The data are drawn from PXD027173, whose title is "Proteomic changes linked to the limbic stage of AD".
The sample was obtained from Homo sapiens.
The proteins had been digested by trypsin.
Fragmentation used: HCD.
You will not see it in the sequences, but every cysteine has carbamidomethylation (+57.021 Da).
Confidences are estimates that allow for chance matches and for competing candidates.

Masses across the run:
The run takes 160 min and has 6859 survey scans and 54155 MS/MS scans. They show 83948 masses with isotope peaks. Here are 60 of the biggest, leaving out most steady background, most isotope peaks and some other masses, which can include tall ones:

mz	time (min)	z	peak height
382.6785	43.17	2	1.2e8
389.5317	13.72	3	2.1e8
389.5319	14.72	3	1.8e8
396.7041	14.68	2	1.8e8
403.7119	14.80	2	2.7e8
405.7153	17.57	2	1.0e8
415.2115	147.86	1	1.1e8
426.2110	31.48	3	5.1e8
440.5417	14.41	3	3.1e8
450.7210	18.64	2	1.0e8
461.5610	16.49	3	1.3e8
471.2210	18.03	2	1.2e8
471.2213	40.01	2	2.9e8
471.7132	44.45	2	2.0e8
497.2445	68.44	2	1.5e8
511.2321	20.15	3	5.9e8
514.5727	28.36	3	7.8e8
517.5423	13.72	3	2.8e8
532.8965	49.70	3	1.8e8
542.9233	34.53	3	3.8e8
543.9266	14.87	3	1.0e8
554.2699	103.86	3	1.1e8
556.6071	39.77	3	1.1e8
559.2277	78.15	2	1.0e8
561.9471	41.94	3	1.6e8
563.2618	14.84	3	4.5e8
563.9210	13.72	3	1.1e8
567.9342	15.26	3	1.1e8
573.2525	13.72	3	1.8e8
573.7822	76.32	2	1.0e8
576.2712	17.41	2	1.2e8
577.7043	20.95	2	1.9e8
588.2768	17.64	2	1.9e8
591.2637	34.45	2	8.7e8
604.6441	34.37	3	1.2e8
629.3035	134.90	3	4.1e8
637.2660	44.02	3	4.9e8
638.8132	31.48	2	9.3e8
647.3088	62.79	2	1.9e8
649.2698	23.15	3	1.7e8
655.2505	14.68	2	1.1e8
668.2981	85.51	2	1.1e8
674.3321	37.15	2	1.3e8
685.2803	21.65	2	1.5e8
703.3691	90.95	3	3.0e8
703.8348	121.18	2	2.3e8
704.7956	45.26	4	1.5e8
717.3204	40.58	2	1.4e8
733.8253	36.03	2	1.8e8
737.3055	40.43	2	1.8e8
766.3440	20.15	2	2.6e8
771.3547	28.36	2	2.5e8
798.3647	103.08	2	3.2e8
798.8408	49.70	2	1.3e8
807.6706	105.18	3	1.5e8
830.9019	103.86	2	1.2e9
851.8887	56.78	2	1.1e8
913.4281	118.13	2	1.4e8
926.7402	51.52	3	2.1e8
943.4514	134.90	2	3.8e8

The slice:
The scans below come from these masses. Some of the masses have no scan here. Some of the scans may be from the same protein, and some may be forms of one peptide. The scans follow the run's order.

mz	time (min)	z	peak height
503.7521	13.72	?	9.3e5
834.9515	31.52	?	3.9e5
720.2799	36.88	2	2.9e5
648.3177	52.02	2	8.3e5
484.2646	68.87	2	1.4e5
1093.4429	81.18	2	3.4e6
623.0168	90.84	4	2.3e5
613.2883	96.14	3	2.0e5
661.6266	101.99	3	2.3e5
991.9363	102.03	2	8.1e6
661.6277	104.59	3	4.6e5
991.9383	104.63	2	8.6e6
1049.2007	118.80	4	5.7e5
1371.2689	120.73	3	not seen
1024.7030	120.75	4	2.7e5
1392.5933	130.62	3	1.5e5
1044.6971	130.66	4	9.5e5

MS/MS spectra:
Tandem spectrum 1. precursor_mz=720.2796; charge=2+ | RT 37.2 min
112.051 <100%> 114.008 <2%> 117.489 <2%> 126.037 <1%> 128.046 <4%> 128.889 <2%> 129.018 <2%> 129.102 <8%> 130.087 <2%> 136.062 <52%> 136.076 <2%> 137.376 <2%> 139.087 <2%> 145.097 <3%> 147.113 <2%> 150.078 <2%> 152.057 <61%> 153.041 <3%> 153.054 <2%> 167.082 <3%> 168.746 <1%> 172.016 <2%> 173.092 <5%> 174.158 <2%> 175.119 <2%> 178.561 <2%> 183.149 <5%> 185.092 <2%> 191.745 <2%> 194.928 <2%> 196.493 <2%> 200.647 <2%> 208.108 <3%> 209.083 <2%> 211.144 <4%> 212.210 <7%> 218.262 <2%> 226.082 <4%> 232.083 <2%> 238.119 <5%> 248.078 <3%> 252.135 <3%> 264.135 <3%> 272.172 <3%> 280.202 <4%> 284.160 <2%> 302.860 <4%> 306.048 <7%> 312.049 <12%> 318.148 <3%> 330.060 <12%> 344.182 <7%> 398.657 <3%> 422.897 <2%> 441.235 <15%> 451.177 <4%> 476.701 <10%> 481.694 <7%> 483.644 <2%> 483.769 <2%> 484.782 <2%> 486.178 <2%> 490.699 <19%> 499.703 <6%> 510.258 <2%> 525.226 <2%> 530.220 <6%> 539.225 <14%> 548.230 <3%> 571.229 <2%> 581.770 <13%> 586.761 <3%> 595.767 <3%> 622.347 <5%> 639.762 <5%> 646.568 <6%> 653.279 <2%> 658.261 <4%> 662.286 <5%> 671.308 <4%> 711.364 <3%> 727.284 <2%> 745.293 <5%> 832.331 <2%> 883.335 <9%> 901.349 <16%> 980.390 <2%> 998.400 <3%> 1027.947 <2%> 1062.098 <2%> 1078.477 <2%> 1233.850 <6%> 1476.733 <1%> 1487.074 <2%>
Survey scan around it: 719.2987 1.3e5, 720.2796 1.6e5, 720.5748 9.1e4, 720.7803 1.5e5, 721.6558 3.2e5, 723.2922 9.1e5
Assignments: {"145.097": "a2", "173.092": "b2", "344.182": "y3", "441.235": "y4", "451.177": "b9-H3PO4++", "499.703": "b10-H3PO4++", "510.258": "y5-H3PO4", "548.230": "b11-H3PO4++", "571.229": "b5", "658.261": "b6", "727.284": "b7-H2O", "745.293": "b7", "832.331": "b8", "901.349": "b9-H3PO4", "998.400": "b10-H3PO4"}
Matches:
* TATCHSSSS[Phospho]PPID: fairly confident, 90%
Protein: Microtubule-associated protein 1B (MAP1B, P46821)

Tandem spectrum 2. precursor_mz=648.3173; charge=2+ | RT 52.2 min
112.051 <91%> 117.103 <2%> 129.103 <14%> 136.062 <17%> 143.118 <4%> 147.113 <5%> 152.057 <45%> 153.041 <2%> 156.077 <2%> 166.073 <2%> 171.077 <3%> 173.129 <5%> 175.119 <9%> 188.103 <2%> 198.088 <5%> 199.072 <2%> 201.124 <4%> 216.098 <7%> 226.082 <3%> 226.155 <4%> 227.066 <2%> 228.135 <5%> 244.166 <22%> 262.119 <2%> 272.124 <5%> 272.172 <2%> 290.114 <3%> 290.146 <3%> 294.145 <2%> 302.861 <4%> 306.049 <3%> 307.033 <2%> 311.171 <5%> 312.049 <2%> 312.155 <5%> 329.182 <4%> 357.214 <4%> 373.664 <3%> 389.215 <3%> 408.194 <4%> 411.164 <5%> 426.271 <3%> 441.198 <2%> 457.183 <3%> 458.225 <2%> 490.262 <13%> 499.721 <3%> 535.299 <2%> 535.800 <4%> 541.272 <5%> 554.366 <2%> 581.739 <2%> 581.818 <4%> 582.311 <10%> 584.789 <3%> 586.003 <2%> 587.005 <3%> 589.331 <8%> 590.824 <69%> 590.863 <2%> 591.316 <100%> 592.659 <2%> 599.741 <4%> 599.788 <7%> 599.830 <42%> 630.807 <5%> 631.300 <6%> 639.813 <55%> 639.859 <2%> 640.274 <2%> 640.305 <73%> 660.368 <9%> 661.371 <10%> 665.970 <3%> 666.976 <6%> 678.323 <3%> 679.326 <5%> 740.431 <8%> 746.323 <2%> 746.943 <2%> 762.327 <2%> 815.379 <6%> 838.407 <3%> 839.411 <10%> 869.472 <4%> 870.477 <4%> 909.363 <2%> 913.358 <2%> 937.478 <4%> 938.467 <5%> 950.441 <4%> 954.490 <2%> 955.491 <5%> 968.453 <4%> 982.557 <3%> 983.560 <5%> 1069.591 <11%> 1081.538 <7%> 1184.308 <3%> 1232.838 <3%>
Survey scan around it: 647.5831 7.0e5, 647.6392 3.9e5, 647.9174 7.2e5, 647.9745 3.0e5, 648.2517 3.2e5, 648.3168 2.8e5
Assignments: {"129.103": "y1-H2O", "147.113": "y1", "188.103": "a2", "198.088": "b2-H2O", "199.072": "b2-NH3", "216.098": "b2", "226.155": "y2-H2O", "244.166": "y2", "311.171": "b3-H2O", "312.155": "b3-NH3", "329.182": "b3", "411.164": "y3", "426.271": "y4-H3PO4", "441.198": "b4-NH3", "458.225": "b4", "535.299": "y10-H3PO4++", "554.366": "y5-H3PO4", "740.431": "y7-H3PO4", "838.407": "y7", "869.472": "y8-H3PO4", "870.477": "y8-H3PO4 M+1", "954.490": "b9-H3PO4", "982.557": "y9-H3PO4", "1069.591": "y10-H3PO4"}
Matches:
* QSLEGEKLS[Phospho]PK: confident, 99%
Protein: Microtubule-associated protein 1B (MAP1B, P46821)

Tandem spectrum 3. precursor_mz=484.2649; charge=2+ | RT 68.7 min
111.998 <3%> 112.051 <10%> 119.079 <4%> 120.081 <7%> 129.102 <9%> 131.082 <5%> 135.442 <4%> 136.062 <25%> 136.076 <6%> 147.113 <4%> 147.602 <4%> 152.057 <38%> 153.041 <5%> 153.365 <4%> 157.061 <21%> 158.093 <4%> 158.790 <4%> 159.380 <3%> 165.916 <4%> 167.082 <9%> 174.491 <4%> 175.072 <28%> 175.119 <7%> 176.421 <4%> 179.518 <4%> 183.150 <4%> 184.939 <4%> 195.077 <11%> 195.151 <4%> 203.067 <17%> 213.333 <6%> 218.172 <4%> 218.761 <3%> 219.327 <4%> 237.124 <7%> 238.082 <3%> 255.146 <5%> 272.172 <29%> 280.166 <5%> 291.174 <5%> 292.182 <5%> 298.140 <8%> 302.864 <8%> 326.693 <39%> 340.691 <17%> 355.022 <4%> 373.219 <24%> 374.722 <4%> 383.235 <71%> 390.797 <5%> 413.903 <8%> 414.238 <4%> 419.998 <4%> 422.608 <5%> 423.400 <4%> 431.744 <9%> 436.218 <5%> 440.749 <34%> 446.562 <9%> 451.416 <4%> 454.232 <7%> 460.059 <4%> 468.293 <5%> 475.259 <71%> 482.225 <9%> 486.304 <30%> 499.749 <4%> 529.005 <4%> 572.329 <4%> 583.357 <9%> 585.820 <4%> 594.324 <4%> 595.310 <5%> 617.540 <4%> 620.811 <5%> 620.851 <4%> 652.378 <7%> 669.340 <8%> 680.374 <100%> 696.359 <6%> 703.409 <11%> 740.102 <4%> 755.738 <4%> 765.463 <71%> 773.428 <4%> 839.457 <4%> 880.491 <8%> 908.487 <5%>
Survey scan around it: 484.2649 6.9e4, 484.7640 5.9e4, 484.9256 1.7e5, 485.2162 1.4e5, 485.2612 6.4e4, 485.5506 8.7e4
Assignments: {"158.093": "y1-NH3", "167.082": "internal S[Dehydrated]P", "175.072": "a2", "175.119": "y1", "203.067": "b2", "255.146": "y2-NH3", "272.172": "y2", "280.166": "internal IS[Dehydrated]P", "292.182": "y5++", "298.140": "b3-H2O", "326.693": "y6++", "373.219": "y3", "374.722": "y7-NH3++", "383.235": "y7++", "431.744": "y8-H2O++", "440.749": "y8++", "454.232": "a5", "468.293": "y4-H2O", "475.259": "p-H2O++", "482.225": "b5", "486.304": "y4", "583.357": "y5", "595.310": "b6", "652.378": "y6", "696.359": "b7", "765.463": "y7", "880.491": "y8"}
Matches:
* SDIS[Dehydrated]PLTPR: fairly confident, 90%
Protein: Microtubule-associated protein 1B (MAP1B, P46821)

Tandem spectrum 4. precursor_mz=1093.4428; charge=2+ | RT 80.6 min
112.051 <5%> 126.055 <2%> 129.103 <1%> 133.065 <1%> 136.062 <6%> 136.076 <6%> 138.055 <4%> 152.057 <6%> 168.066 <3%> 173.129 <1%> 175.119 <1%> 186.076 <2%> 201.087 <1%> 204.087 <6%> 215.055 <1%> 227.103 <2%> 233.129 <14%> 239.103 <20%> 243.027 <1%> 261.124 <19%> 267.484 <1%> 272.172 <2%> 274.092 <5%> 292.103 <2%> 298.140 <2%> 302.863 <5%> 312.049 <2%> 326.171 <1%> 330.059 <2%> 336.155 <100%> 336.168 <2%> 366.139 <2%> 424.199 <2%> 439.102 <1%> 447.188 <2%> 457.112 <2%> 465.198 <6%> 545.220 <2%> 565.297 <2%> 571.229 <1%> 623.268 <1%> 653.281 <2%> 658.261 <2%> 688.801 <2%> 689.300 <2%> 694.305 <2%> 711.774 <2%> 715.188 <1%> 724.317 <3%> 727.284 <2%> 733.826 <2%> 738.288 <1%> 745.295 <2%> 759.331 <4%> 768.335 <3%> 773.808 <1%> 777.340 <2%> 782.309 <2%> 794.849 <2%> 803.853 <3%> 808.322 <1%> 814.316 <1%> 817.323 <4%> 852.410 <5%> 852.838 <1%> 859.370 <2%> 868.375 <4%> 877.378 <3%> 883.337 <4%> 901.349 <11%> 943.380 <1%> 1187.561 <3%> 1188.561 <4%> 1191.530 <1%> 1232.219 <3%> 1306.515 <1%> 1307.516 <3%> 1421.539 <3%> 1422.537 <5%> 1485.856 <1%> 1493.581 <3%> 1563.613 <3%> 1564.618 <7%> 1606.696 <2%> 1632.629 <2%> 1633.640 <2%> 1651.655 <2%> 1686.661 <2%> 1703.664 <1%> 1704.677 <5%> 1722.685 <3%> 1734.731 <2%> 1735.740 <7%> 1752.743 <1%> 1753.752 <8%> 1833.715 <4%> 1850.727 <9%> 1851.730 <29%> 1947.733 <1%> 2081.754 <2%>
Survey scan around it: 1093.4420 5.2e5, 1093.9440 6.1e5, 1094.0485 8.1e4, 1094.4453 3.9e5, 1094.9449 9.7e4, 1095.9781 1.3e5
Against scan 1, this peptide measures about 746.33 Da heavier. Recurring here: scan 1's b5, b6 and b7. Moved by the same mass: scan 1's y4 to 1187.561 (y12 here).
Assignments: {"136.076": "imm(Y)", "201.087": "internal AE", "227.103": "internal EP", "233.129": "internal PY-CO", "239.103": "y2", "261.124": "internal PY", "298.140": "internal AEP", "326.171": "internal PID", "336.155": "y3", "447.188": "y4-H2O", "465.198": "y4", "565.297": "internal PPIDAA", "571.229": "b5", "623.268": "y6", "658.261": "b6", "694.305": "y7", "727.284": "b7-H2O", "745.295": "b7", "782.309": "b15++", "814.316": "b8-H2O", "901.349": "b9-H3PO4", "1187.561": "y12", "1188.561": "y12 M+1", "1306.515": "b12", "1421.539": "b13", "1422.537": "b13 M+1", "1563.613": "b15", "1632.629": "b16-H2O", "1633.640": "b16-H2O M+1", "1703.664": "b17-H2O", "1850.727": "b18"}
Matches:
* TATCHSSSS[Phospho]PPIDAASAEPYG: leaning, 70%
* TATCHSSS[Phospho]SPPIDAASAEPYG: doubtful, 25%
These differ only in where the modification sits.
Protein: Microtubule-associated protein 1B (MAP1B, P46821)

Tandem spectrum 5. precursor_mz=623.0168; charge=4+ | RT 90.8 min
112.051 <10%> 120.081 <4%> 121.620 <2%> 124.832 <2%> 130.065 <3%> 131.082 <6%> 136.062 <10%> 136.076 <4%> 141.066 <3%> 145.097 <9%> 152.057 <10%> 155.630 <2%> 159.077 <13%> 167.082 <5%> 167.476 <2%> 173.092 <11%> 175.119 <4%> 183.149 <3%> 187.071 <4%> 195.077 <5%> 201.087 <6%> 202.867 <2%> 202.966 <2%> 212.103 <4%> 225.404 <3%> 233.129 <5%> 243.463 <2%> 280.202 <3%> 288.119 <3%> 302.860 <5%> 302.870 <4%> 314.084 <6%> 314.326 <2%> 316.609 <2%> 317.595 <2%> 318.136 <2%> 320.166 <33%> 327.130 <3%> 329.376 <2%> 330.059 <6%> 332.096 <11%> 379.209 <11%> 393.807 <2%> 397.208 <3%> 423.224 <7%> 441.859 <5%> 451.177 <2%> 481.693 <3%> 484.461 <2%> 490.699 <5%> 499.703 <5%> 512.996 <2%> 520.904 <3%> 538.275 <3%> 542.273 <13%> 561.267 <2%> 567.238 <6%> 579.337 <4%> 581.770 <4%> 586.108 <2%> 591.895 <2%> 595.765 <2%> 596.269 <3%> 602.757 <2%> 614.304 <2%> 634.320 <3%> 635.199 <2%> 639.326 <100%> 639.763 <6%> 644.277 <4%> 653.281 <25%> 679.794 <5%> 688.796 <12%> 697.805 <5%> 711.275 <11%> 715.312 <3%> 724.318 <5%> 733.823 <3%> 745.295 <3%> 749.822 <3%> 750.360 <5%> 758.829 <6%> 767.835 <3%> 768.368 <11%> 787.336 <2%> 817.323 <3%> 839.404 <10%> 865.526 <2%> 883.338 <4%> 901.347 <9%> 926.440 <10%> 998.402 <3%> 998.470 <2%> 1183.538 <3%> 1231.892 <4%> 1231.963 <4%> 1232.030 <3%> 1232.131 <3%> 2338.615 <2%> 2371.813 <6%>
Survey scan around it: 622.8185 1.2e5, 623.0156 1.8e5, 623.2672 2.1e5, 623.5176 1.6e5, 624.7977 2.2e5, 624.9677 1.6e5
Assignments: {"120.081": "imm(F)", "131.082": "internal AS-CO", "136.076": "imm(Y)", "141.066": "internal AS-H2O", "145.097": "a2", "159.077": "internal AS", "173.092": "b2", "175.119": "y1", "187.071": "internal DA", "201.087": "internal AE", "288.119": "internal SAE", "320.166": "y5++", "379.209": "y3", "397.208": "internal PIDA", "423.224": "internal PPID", "451.177": "b9-H3PO4++", "499.703": "b10-H3PO4++", "542.273": "y4", "639.326": "y5", "697.805": "b14-H3PO4++", "711.275": "b13++", "745.295": "b7", "750.360": "y6-H2O", "768.368": "y6", "839.404": "y7", "901.347": "b9-H3PO4", "926.440": "y8", "998.402": "b10-H3PO4", "1183.538": "y11"}
Matches:
* TATCHSSSS[Phospho]PPIDAASAEPYGFR: leaning, 70%
* TATCHSSS[Phospho]SPPIDAASAEPYGFR: doubtful, 25%
These differ only in where the modification sits.
Protein: Microtubule-associated protein 1B (MAP1B, P46821)

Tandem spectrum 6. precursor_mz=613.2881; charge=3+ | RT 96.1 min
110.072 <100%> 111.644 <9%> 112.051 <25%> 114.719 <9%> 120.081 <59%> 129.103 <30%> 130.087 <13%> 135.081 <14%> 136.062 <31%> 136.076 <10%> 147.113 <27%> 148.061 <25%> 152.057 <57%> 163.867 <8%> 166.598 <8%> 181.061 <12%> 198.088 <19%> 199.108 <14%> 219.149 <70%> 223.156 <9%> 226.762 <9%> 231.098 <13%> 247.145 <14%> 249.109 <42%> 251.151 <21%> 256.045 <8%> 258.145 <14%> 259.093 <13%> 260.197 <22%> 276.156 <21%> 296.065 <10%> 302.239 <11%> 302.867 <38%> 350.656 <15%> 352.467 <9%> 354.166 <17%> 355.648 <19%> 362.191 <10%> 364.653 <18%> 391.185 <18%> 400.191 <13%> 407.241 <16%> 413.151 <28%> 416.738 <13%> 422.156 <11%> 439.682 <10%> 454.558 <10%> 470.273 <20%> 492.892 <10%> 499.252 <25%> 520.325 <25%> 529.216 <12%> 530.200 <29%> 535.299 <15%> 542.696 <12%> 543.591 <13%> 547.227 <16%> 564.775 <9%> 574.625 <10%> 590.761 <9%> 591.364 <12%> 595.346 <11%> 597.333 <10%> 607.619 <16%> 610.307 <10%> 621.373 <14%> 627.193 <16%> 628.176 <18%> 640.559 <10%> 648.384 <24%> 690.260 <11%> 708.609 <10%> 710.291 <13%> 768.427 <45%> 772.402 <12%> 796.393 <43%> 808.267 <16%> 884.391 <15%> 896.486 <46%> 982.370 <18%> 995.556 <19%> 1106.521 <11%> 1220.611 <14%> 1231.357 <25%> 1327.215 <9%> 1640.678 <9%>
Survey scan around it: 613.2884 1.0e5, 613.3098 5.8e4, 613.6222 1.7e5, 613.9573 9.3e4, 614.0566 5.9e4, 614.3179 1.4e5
Assignments: {"110.072": "imm(H)", "148.061": "y1", "198.088": "b2-H3PO4", "231.098": "y2-H2O", "249.109": "y2", "258.145": "internal TVG", "296.065": "b2", "362.191": "y3", "407.241": "internal GVLH", "413.151": "b7-H2O++", "422.156": "b7++", "499.252": "y4", "547.227": "b5-H3PO4", "564.775": "b12-H3PO4++", "597.333": "y12++", "607.619": "p-NH3+++", "627.193": "b5-H2O", "628.176": "b5-NH3", "768.427": "y7", "896.486": "y9", "982.370": "b9-NH3", "995.556": "y10"}
Matches:
* QS[Phospho]PDHPTVGAGVLHITE: confident, 99%
Protein: Microtubule-associated protein 1B (MAP1B, P46821)

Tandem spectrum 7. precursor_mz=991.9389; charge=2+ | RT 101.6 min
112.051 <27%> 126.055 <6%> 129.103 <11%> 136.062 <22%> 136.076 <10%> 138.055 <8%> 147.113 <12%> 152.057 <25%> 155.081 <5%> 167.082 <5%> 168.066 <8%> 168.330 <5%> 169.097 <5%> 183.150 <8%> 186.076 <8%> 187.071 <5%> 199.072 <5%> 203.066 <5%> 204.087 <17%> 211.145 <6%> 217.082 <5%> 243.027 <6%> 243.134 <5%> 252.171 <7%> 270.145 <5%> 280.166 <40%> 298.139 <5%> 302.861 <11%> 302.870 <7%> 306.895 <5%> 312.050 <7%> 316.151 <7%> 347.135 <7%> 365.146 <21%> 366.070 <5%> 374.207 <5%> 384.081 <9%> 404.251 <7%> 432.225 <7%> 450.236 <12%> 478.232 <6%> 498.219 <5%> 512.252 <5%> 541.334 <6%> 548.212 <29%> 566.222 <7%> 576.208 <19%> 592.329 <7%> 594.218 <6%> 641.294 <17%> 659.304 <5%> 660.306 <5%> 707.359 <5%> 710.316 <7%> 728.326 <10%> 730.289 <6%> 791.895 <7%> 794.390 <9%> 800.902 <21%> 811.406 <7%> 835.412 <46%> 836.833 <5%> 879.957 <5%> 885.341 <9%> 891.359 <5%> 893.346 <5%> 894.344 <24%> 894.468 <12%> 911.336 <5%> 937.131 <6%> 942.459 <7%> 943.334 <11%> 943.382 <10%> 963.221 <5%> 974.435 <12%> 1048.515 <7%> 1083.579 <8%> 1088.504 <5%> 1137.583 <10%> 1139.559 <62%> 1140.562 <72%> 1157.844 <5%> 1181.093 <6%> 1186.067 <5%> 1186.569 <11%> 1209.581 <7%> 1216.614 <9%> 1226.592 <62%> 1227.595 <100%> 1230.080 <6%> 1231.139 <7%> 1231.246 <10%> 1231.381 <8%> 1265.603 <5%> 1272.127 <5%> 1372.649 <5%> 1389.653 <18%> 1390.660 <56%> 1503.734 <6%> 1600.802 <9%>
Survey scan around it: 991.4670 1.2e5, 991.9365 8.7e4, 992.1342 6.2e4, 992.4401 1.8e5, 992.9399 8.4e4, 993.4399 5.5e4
Assignments: {"129.103": "y1-H2O", "136.076": "imm(Y)", "147.113": "y1", "199.072": "b2-H2O", "217.082": "b2", "366.070": "b3-H2O", "374.207": "internal PLY", "384.081": "b3", "404.251": "y4", "566.222": "a5", "576.208": "b5-H2O", "592.329": "y6", "594.218": "b5", "659.304": "b6-H3PO4", "707.359": "y7", "794.390": "y8", "1139.559": "y11", "1140.562": "y11 M+1", "1226.592": "y12", "1389.653": "y13"}
Matches:
* ESS[Phospho]PLYSPTFSDSTSAVK: fairly confident, 95%
Protein: Microtubule-associated protein 1B (MAP1B, P46821)

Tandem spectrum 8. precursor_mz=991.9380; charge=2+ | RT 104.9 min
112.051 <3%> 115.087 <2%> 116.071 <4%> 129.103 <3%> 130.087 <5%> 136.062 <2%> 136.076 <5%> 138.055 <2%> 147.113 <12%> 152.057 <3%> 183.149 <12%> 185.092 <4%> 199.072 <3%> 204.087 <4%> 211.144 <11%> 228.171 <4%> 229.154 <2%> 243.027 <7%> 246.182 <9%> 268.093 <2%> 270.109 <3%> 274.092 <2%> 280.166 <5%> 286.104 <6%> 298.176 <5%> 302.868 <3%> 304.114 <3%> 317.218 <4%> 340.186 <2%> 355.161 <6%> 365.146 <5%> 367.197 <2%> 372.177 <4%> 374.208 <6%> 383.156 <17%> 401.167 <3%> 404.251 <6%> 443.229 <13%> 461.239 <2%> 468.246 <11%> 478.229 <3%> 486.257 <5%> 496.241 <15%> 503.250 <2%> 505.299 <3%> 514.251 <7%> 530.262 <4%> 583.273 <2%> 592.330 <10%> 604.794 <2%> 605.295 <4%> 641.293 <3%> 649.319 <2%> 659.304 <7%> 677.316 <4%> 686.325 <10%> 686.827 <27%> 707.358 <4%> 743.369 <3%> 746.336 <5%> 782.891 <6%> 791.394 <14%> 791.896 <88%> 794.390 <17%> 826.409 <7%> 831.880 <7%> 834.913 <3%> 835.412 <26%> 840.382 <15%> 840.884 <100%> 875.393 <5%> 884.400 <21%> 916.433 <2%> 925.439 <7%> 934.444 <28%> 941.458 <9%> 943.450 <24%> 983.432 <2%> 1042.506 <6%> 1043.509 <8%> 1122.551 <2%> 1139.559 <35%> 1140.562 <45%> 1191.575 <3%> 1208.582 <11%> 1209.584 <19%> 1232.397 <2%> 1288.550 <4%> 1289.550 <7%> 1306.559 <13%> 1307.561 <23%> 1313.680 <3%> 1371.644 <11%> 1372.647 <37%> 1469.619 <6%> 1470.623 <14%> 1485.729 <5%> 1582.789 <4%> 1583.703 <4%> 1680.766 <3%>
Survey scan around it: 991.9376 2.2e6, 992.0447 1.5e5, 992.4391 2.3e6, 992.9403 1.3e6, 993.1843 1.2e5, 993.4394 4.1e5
The same precursor as scan 7, but 3 min later. A modification may sit on another residue here, which would move the fragments between the two sites. Shared peaks include that scan's y1, y4, y6, y7, y8 and y11.
Assignments: {"129.103": "y1-H2O", "130.087": "y1-NH3", "136.076": "imm(Y)", "147.113": "y1", "199.072": "b2-H2O", "228.171": "y2-H2O", "229.154": "y2-NH3", "246.182": "y2", "280.166": "internal SPL-H2O", "286.104": "b3-H2O", "298.176": "internal SPL", "304.114": "b3", "317.218": "y3", "374.208": "internal PLY", "383.156": "b4-H2O", "401.167": "b4", "404.251": "y4", "461.239": "internal SPLY", "486.257": "a5", "496.241": "b5-H2O", "505.299": "y5", "514.251": "b5", "592.330": "y6", "604.794": "y12-H3PO4++", "649.319": "a6", "659.304": "b6-H2O", "677.316": "b6", "686.325": "y13-H3PO4++", "707.358": "y7", "746.336": "b7-H3PO4", "791.394": "y15-H3PO4++", "794.390": "y8", "834.913": "y16-H3PO4++", "840.382": "y15++", "875.393": "y16-NH3++", "941.458": "y9", "983.432": "p-NH3++", "1042.506": "y10", "1043.509": "y10 M+1", "1139.559": "y11", "1140.562": "y11 M+1", "1208.582": "y12-H3PO4", "1288.550": "y12-H2O", "1306.559": "y12", "1371.644": "y13-H3PO4", "1469.619": "y13"}
Matches:
* ESSPLYS[Phospho]PTFSDSTSAVK: confident, 99%
Protein: Microtubule-associated protein 1B (MAP1B, P46821)

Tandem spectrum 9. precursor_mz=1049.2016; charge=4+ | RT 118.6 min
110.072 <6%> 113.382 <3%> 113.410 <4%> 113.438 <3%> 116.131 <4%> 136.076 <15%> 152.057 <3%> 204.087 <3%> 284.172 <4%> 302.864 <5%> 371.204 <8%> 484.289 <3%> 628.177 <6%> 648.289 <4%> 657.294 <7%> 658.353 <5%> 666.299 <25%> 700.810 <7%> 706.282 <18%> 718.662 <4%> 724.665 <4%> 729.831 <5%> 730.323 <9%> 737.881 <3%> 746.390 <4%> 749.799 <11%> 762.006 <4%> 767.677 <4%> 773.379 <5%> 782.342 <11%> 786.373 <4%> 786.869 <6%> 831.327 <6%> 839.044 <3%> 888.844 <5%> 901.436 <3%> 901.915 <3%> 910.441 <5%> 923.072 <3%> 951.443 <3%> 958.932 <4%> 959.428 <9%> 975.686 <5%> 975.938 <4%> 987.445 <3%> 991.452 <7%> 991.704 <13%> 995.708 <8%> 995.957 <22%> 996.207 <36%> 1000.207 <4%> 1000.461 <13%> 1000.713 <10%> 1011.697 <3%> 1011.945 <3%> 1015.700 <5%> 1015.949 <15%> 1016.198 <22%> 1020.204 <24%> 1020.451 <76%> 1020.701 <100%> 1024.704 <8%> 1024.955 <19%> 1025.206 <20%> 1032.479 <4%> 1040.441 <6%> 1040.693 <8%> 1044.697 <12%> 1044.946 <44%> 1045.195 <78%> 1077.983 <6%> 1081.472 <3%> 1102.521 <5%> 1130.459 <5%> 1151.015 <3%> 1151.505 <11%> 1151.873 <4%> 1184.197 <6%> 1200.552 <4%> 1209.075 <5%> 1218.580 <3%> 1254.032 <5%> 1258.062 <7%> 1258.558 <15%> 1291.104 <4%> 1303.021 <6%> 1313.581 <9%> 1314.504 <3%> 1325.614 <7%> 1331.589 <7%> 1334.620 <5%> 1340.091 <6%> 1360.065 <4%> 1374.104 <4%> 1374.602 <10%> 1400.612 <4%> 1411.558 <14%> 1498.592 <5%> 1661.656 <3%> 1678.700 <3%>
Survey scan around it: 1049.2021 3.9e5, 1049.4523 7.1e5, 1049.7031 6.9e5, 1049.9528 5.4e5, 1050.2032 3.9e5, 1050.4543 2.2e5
Assignments: {"110.072": "imm(H)", "136.076": "imm(Y)", "284.172": "y2", "371.204": "y3", "484.289": "y4", "628.177": "b5-NH3", "657.294": "y12-H3PO4++", "658.353": "y6", "700.810": "y13-H3PO4++", "706.282": "y12++", "729.831": "b14-H2O++", "730.323": "b14-NH3++", "746.390": "b15-H3PO4++", "749.799": "y13++", "773.379": "y7", "782.342": "y14-H3PO4++", "786.373": "b15-H2O++", "786.869": "b15-NH3++", "831.327": "y14++", "888.844": "y15++", "901.436": "y8", "901.915": "b17-NH3++", "958.932": "b18-H2O++", "959.428": "b18-NH3++", "987.445": "b19-H2O++", "1024.704": "p-H3PO4++++", "1024.955": "p-H3PO4++++ M+1", "1025.206": "p-H3PO4++++ M+2", "1032.479": "y9", "1044.697": "p-H2O++++", "1044.946": "p-NH3++++", "1045.195": "p-NH3++++ M+1", "1081.472": "y20-H3PO4++", "1130.459": "y20++", "1151.015": "b22-H2O++", "1151.505": "y32+++", "1200.552": "b23-H2O++", "1254.032": "y23-H3PO4++", "1258.062": "b24-H2O++", "1258.558": "b24-NH3++", "1303.021": "y23++", "1313.581": "y12-H3PO4", "1314.504": "y11", "1340.091": "b25-NH3++", "1400.612": "y13-H3PO4", "1411.558": "y12", "1498.592": "y13", "1661.656": "y14", "1678.700": "y15-H3PO4"}
Matches:
* QS[Phospho]PDHPTVGAGVLHITEN[Deamidated]GPTEVDYSPS[Phospho]DMQDSSLSHK: tentative, 60%
* QS[Phospho]PDHPTVGAGVLHITENGPTEVDYSPS[Phospho]DMQDSSLSHK as its M+1 isotope: doubtful, 25%
Deamidation and a 13C precursor both add about 1 Da.
Protein: Microtubule-associated protein 1B (MAP1B, P46821)

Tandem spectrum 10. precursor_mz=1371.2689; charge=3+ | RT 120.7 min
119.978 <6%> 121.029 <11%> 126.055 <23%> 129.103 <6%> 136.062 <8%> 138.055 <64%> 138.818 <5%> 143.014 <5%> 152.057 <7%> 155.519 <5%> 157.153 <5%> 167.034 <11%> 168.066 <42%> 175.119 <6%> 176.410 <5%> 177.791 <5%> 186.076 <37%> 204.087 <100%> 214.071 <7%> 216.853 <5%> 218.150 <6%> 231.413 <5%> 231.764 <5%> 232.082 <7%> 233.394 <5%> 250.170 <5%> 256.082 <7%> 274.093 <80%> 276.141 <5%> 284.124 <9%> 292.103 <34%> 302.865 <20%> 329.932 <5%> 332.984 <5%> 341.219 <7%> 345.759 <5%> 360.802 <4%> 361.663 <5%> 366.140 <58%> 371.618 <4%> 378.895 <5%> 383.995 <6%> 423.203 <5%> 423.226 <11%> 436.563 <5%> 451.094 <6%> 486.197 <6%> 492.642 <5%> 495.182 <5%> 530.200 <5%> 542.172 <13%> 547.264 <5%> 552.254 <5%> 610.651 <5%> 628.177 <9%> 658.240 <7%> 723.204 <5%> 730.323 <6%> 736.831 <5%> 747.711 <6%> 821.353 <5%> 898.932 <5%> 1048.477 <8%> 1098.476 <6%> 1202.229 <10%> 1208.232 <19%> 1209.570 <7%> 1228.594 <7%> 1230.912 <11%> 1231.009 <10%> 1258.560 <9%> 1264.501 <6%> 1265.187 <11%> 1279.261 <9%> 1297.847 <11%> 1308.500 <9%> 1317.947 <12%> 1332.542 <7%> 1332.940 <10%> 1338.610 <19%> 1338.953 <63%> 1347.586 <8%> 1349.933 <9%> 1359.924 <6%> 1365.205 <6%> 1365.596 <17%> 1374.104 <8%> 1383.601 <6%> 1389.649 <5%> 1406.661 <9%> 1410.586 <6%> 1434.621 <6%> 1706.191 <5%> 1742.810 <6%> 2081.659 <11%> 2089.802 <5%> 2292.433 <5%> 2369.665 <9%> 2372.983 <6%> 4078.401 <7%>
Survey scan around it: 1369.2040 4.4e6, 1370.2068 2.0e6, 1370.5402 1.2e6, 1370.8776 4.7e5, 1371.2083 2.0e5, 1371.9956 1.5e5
Assignments: {"129.103": "y1-H2O", "530.200": "b5-H3PO4", "628.177": "b5", "730.323": "b14++", "1048.477": "y9", "1098.476": "y20++", "1338.610": "p-H3PO4+++", "1338.953": "p-H3PO4+++ M+1", "1347.586": "y12", "1349.933": "p-CH4SO+++", "1365.596": "p-NH3+++", "1374.104": "b26-H2O++", "1434.621": "y13", "1742.810": "y33++"}
Matches:
* [Gln->pyro-Glu]-QS[Phospho]PDHPTVGAGVLHITENGPTEVDYSPSDM[Oxidation]QDSSLSHK: tentative, 60%
Protein: Microtubule-associated protein 1B (MAP1B, P46821), if the peptide is right

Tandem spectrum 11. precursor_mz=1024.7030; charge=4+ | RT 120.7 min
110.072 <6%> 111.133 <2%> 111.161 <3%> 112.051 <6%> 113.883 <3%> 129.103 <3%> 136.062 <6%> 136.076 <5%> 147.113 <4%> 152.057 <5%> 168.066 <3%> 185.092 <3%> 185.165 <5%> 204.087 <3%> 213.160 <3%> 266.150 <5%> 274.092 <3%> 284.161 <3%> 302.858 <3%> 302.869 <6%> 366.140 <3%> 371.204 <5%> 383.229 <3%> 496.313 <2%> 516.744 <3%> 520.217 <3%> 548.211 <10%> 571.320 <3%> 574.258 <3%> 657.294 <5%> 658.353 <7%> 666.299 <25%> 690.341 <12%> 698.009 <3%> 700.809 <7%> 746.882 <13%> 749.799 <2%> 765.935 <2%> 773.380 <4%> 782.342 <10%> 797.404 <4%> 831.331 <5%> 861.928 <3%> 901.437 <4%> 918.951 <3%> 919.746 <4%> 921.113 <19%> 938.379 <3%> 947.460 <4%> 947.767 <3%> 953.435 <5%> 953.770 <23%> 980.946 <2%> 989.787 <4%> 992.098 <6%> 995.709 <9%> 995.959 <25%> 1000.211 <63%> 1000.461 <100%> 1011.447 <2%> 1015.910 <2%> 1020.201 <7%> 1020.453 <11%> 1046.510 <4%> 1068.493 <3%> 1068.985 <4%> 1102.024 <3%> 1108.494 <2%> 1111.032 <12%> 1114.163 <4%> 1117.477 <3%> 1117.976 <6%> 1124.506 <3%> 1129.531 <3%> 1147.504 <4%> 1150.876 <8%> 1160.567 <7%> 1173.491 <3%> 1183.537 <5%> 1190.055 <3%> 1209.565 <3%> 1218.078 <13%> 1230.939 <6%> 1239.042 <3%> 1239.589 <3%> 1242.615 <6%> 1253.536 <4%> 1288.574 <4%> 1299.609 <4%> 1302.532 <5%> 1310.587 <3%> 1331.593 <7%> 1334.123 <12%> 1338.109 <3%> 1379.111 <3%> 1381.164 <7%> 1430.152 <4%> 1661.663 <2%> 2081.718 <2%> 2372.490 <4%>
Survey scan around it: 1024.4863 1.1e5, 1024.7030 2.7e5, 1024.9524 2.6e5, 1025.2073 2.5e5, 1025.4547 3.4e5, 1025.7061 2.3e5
Assignments: {"110.072": "imm(H)", "129.103": "y1-H2O", "136.076": "imm(Y)", "147.113": "y1", "185.092": "internal SP", "185.165": "internal VL-CO", "213.160": "internal VL", "371.204": "y3", "516.744": "y9++", "520.217": "a5", "548.211": "b5", "571.320": "y5", "574.258": "y10++", "657.294": "y12-H2O++", "658.353": "y6", "666.299": "y12++", "690.341": "b14++", "698.009": "b21+++", "700.809": "y13-H3PO4++", "746.882": "b15++", "749.799": "y13++", "773.380": "y7", "782.342": "y14-H3PO4++", "797.404": "b16++", "831.331": "y14++", "861.928": "b17++", "901.437": "y8", "918.951": "b18++", "938.379": "y16++", "947.460": "b19++", "1000.211": "p-H3PO4++++", "1000.461": "p-H3PO4++++ M+1", "1020.201": "p-H2O++++", "1020.453": "p-NH3++++", "1046.510": "b21++", "1102.024": "b22-H2O++", "1111.032": "b22++", "1129.531": "b12", "1147.504": "y10", "1160.567": "b23++", "1183.537": "y33+++", "1209.565": "b24-NH3++", "1218.078": "b24++", "1242.615": "b13", "1253.536": "y23-H3PO4++", "1299.609": "b25++", "1302.532": "y23++", "1331.593": "y12", "1334.123": "b26-H3PO4++", "1661.663": "y14"}
Matches:
* [Gln->pyro-Glu]-QSPDHPTVGAGVLHITENGPTEVDYS[Phospho]PSDMQDSSLSHK: confident, 99%
Protein: Microtubule-associated protein 1B (MAP1B, P46821)

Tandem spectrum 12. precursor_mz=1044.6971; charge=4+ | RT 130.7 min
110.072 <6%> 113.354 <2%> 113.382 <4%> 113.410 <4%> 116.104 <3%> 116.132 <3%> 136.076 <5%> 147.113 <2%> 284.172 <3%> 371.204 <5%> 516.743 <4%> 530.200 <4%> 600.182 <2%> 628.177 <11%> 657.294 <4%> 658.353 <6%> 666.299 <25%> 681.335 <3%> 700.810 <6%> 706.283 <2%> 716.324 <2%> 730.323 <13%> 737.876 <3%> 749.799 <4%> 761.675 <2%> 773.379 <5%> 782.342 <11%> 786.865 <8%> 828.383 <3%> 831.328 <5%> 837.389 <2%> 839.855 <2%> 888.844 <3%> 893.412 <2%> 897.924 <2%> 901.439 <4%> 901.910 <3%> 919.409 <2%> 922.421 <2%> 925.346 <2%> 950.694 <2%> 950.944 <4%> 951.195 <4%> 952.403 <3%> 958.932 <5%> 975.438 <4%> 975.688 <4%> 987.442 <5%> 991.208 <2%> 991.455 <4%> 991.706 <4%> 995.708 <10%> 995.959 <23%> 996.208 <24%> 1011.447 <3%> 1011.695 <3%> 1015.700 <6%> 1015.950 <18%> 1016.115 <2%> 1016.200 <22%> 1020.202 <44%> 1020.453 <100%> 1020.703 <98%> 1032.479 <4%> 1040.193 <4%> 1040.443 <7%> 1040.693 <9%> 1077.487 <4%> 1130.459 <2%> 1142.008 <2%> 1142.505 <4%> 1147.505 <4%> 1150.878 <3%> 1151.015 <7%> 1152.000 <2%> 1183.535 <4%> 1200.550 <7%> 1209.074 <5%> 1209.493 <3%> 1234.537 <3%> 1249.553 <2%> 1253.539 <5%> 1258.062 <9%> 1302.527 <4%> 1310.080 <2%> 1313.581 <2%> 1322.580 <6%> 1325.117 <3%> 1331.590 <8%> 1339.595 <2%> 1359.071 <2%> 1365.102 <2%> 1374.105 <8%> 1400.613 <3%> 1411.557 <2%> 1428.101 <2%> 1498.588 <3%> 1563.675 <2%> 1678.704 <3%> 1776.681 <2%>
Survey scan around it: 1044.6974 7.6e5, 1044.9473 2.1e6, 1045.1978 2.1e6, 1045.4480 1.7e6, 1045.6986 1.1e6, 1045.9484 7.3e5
Compared with scan 11, this peptide measures about 79.98 Da heavier. The peaks in common include that scan's y9++, y10, y12, y12++, y13++, y14++, y23++ and y33+++. Shifted by that mass, divided by the ion's charge: scan 11's b5 to 628.177, b12 to 1209.493, b13 to 1322.580, b14++ to 730.323, b15++ to 786.865.
Assignments: {"110.072": "imm(H)", "136.076": "imm(Y)", "147.113": "y1", "284.172": "y2", "371.204": "y3", "516.743": "y9++", "530.200": "b5-H3PO4", "600.182": "a5", "628.177": "b5", "657.294": "y12-H2O++", "658.353": "y6", "666.299": "y12++", "681.335": "b14-H3PO4++", "700.810": "y13-H3PO4++", "730.323": "b14++", "737.876": "b15-H3PO4++", "749.799": "y13++", "773.379": "y7", "782.342": "y14-H3PO4++", "786.865": "b15++", "828.383": "b16-H2O++", "831.328": "y14++", "837.389": "b16++", "839.855": "y15-H3PO4++", "888.844": "y15++", "901.439": "y8", "901.910": "b17++", "925.346": "b8", "958.932": "b18++", "987.442": "b19++", "1020.202": "p-H3PO4++++", "1020.453": "p-H3PO4++++ M+1", "1020.703": "p-H3PO4++++ M+2", "1032.479": "y9", "1040.193": "p-H2O++++", "1040.443": "p-NH3++++", "1040.693": "p-NH3++++ M+1", "1077.487": "b21-H2O++", "1130.459": "y20++", "1142.008": "b22-H2O++", "1142.505": "b22-NH3++", "1147.505": "y10", "1151.015": "b22++", "1183.535": "y33+++", "1200.550": "b23++", "1209.074": "b24-H3PO4++", "1209.493": "b12", "1234.537": "y11", "1249.553": "b24-NH3++", "1253.539": "y23-H3PO4++", "1258.062": "b24++", "1302.527": "y23++", "1310.080": "y24-H3PO4++", "1313.581": "y12-H2O", "1322.580": "b13", "1331.590": "y12", "1339.595": "b25++", "1359.071": "y24++", "1374.105": "b26-H3PO4++", "1400.613": "y13-H3PO4", "1498.588": "y13", "1563.675": "y14-H3PO4", "1678.704": "y15-H3PO4", "1776.681": "y15"}
Matches:
* [Gln->pyro-Glu]-QS[Phospho]PDHPTVGAGVLHITENGPTEVDYS[Phospho]PSDMQDSSLSHK: confident, 98%
Protein: Microtubule-associated protein 1B (MAP1B, P46821)

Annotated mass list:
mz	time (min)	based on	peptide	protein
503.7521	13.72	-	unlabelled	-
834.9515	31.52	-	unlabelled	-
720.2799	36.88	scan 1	TATCHSSSS[Phospho]PPID	MAP1B
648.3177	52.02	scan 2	QSLEGEKLS[Phospho]PK	MAP1B
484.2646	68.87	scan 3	SDIS[Dehydrated]PLTPR	MAP1B
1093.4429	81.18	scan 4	TATCHSSSS[Phospho]PPIDAASAEPYG (site uncertain)	MAP1B
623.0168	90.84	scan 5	TATCHSSSS[Phospho]PPIDAASAEPYGFR (site uncertain)	MAP1B
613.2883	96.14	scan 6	QS[Phospho]PDHPTVGAGVLHITE	MAP1B
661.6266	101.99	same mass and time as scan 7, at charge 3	ESS[Phospho]PLYSPTFSDSTSAVK	MAP1B
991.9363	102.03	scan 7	ESS[Phospho]PLYSPTFSDSTSAVK	MAP1B
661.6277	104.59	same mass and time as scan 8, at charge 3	ESSPLYS[Phospho]PTFSDSTSAVK	MAP1B
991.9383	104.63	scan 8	ESSPLYS[Phospho]PTFSDSTSAVK	MAP1B
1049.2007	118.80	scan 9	QS[Phospho]PDHPTVGAGVLHITEN[Deamidated]GPTEVDYSPS[Phospho]DMQDSSLSHK (uncertain)	MAP1B
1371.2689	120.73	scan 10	[Gln->pyro-Glu]-QS[Phospho]PDHPTVGAGVLHITENGPTEVDYSPSDM[Oxidation]QDSSLSHK (uncertain)	MAP1B, if the peptide is right
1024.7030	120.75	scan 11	[Gln->pyro-Glu]-QSPDHPTVGAGVLHITENGPTEVDYS[Phospho]PSDMQDSSLSHK	MAP1B
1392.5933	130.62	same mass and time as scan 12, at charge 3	[Gln->pyro-Glu]-QS[Phospho]PDHPTVGAGVLHITENGPTEVDYS[Phospho]PSDMQDSSLSHK	MAP1B
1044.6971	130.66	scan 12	[Gln->pyro-Glu]-QS[Phospho]PDHPTVGAGVLHITENGPTEVDYS[Phospho]PSDMQDSSLSHK	MAP1B

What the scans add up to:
- Scans 1, 2, 3, 4, 5, 6, 7, 8, 9, 11 and 12: 8 peptides of Microtubule-associated protein 1B (MAP1B, P46821). These scans cover residues 1665-1702, 1771-1808 and 1811-1833 of its 2468 residues. Scan 10 may belong here too.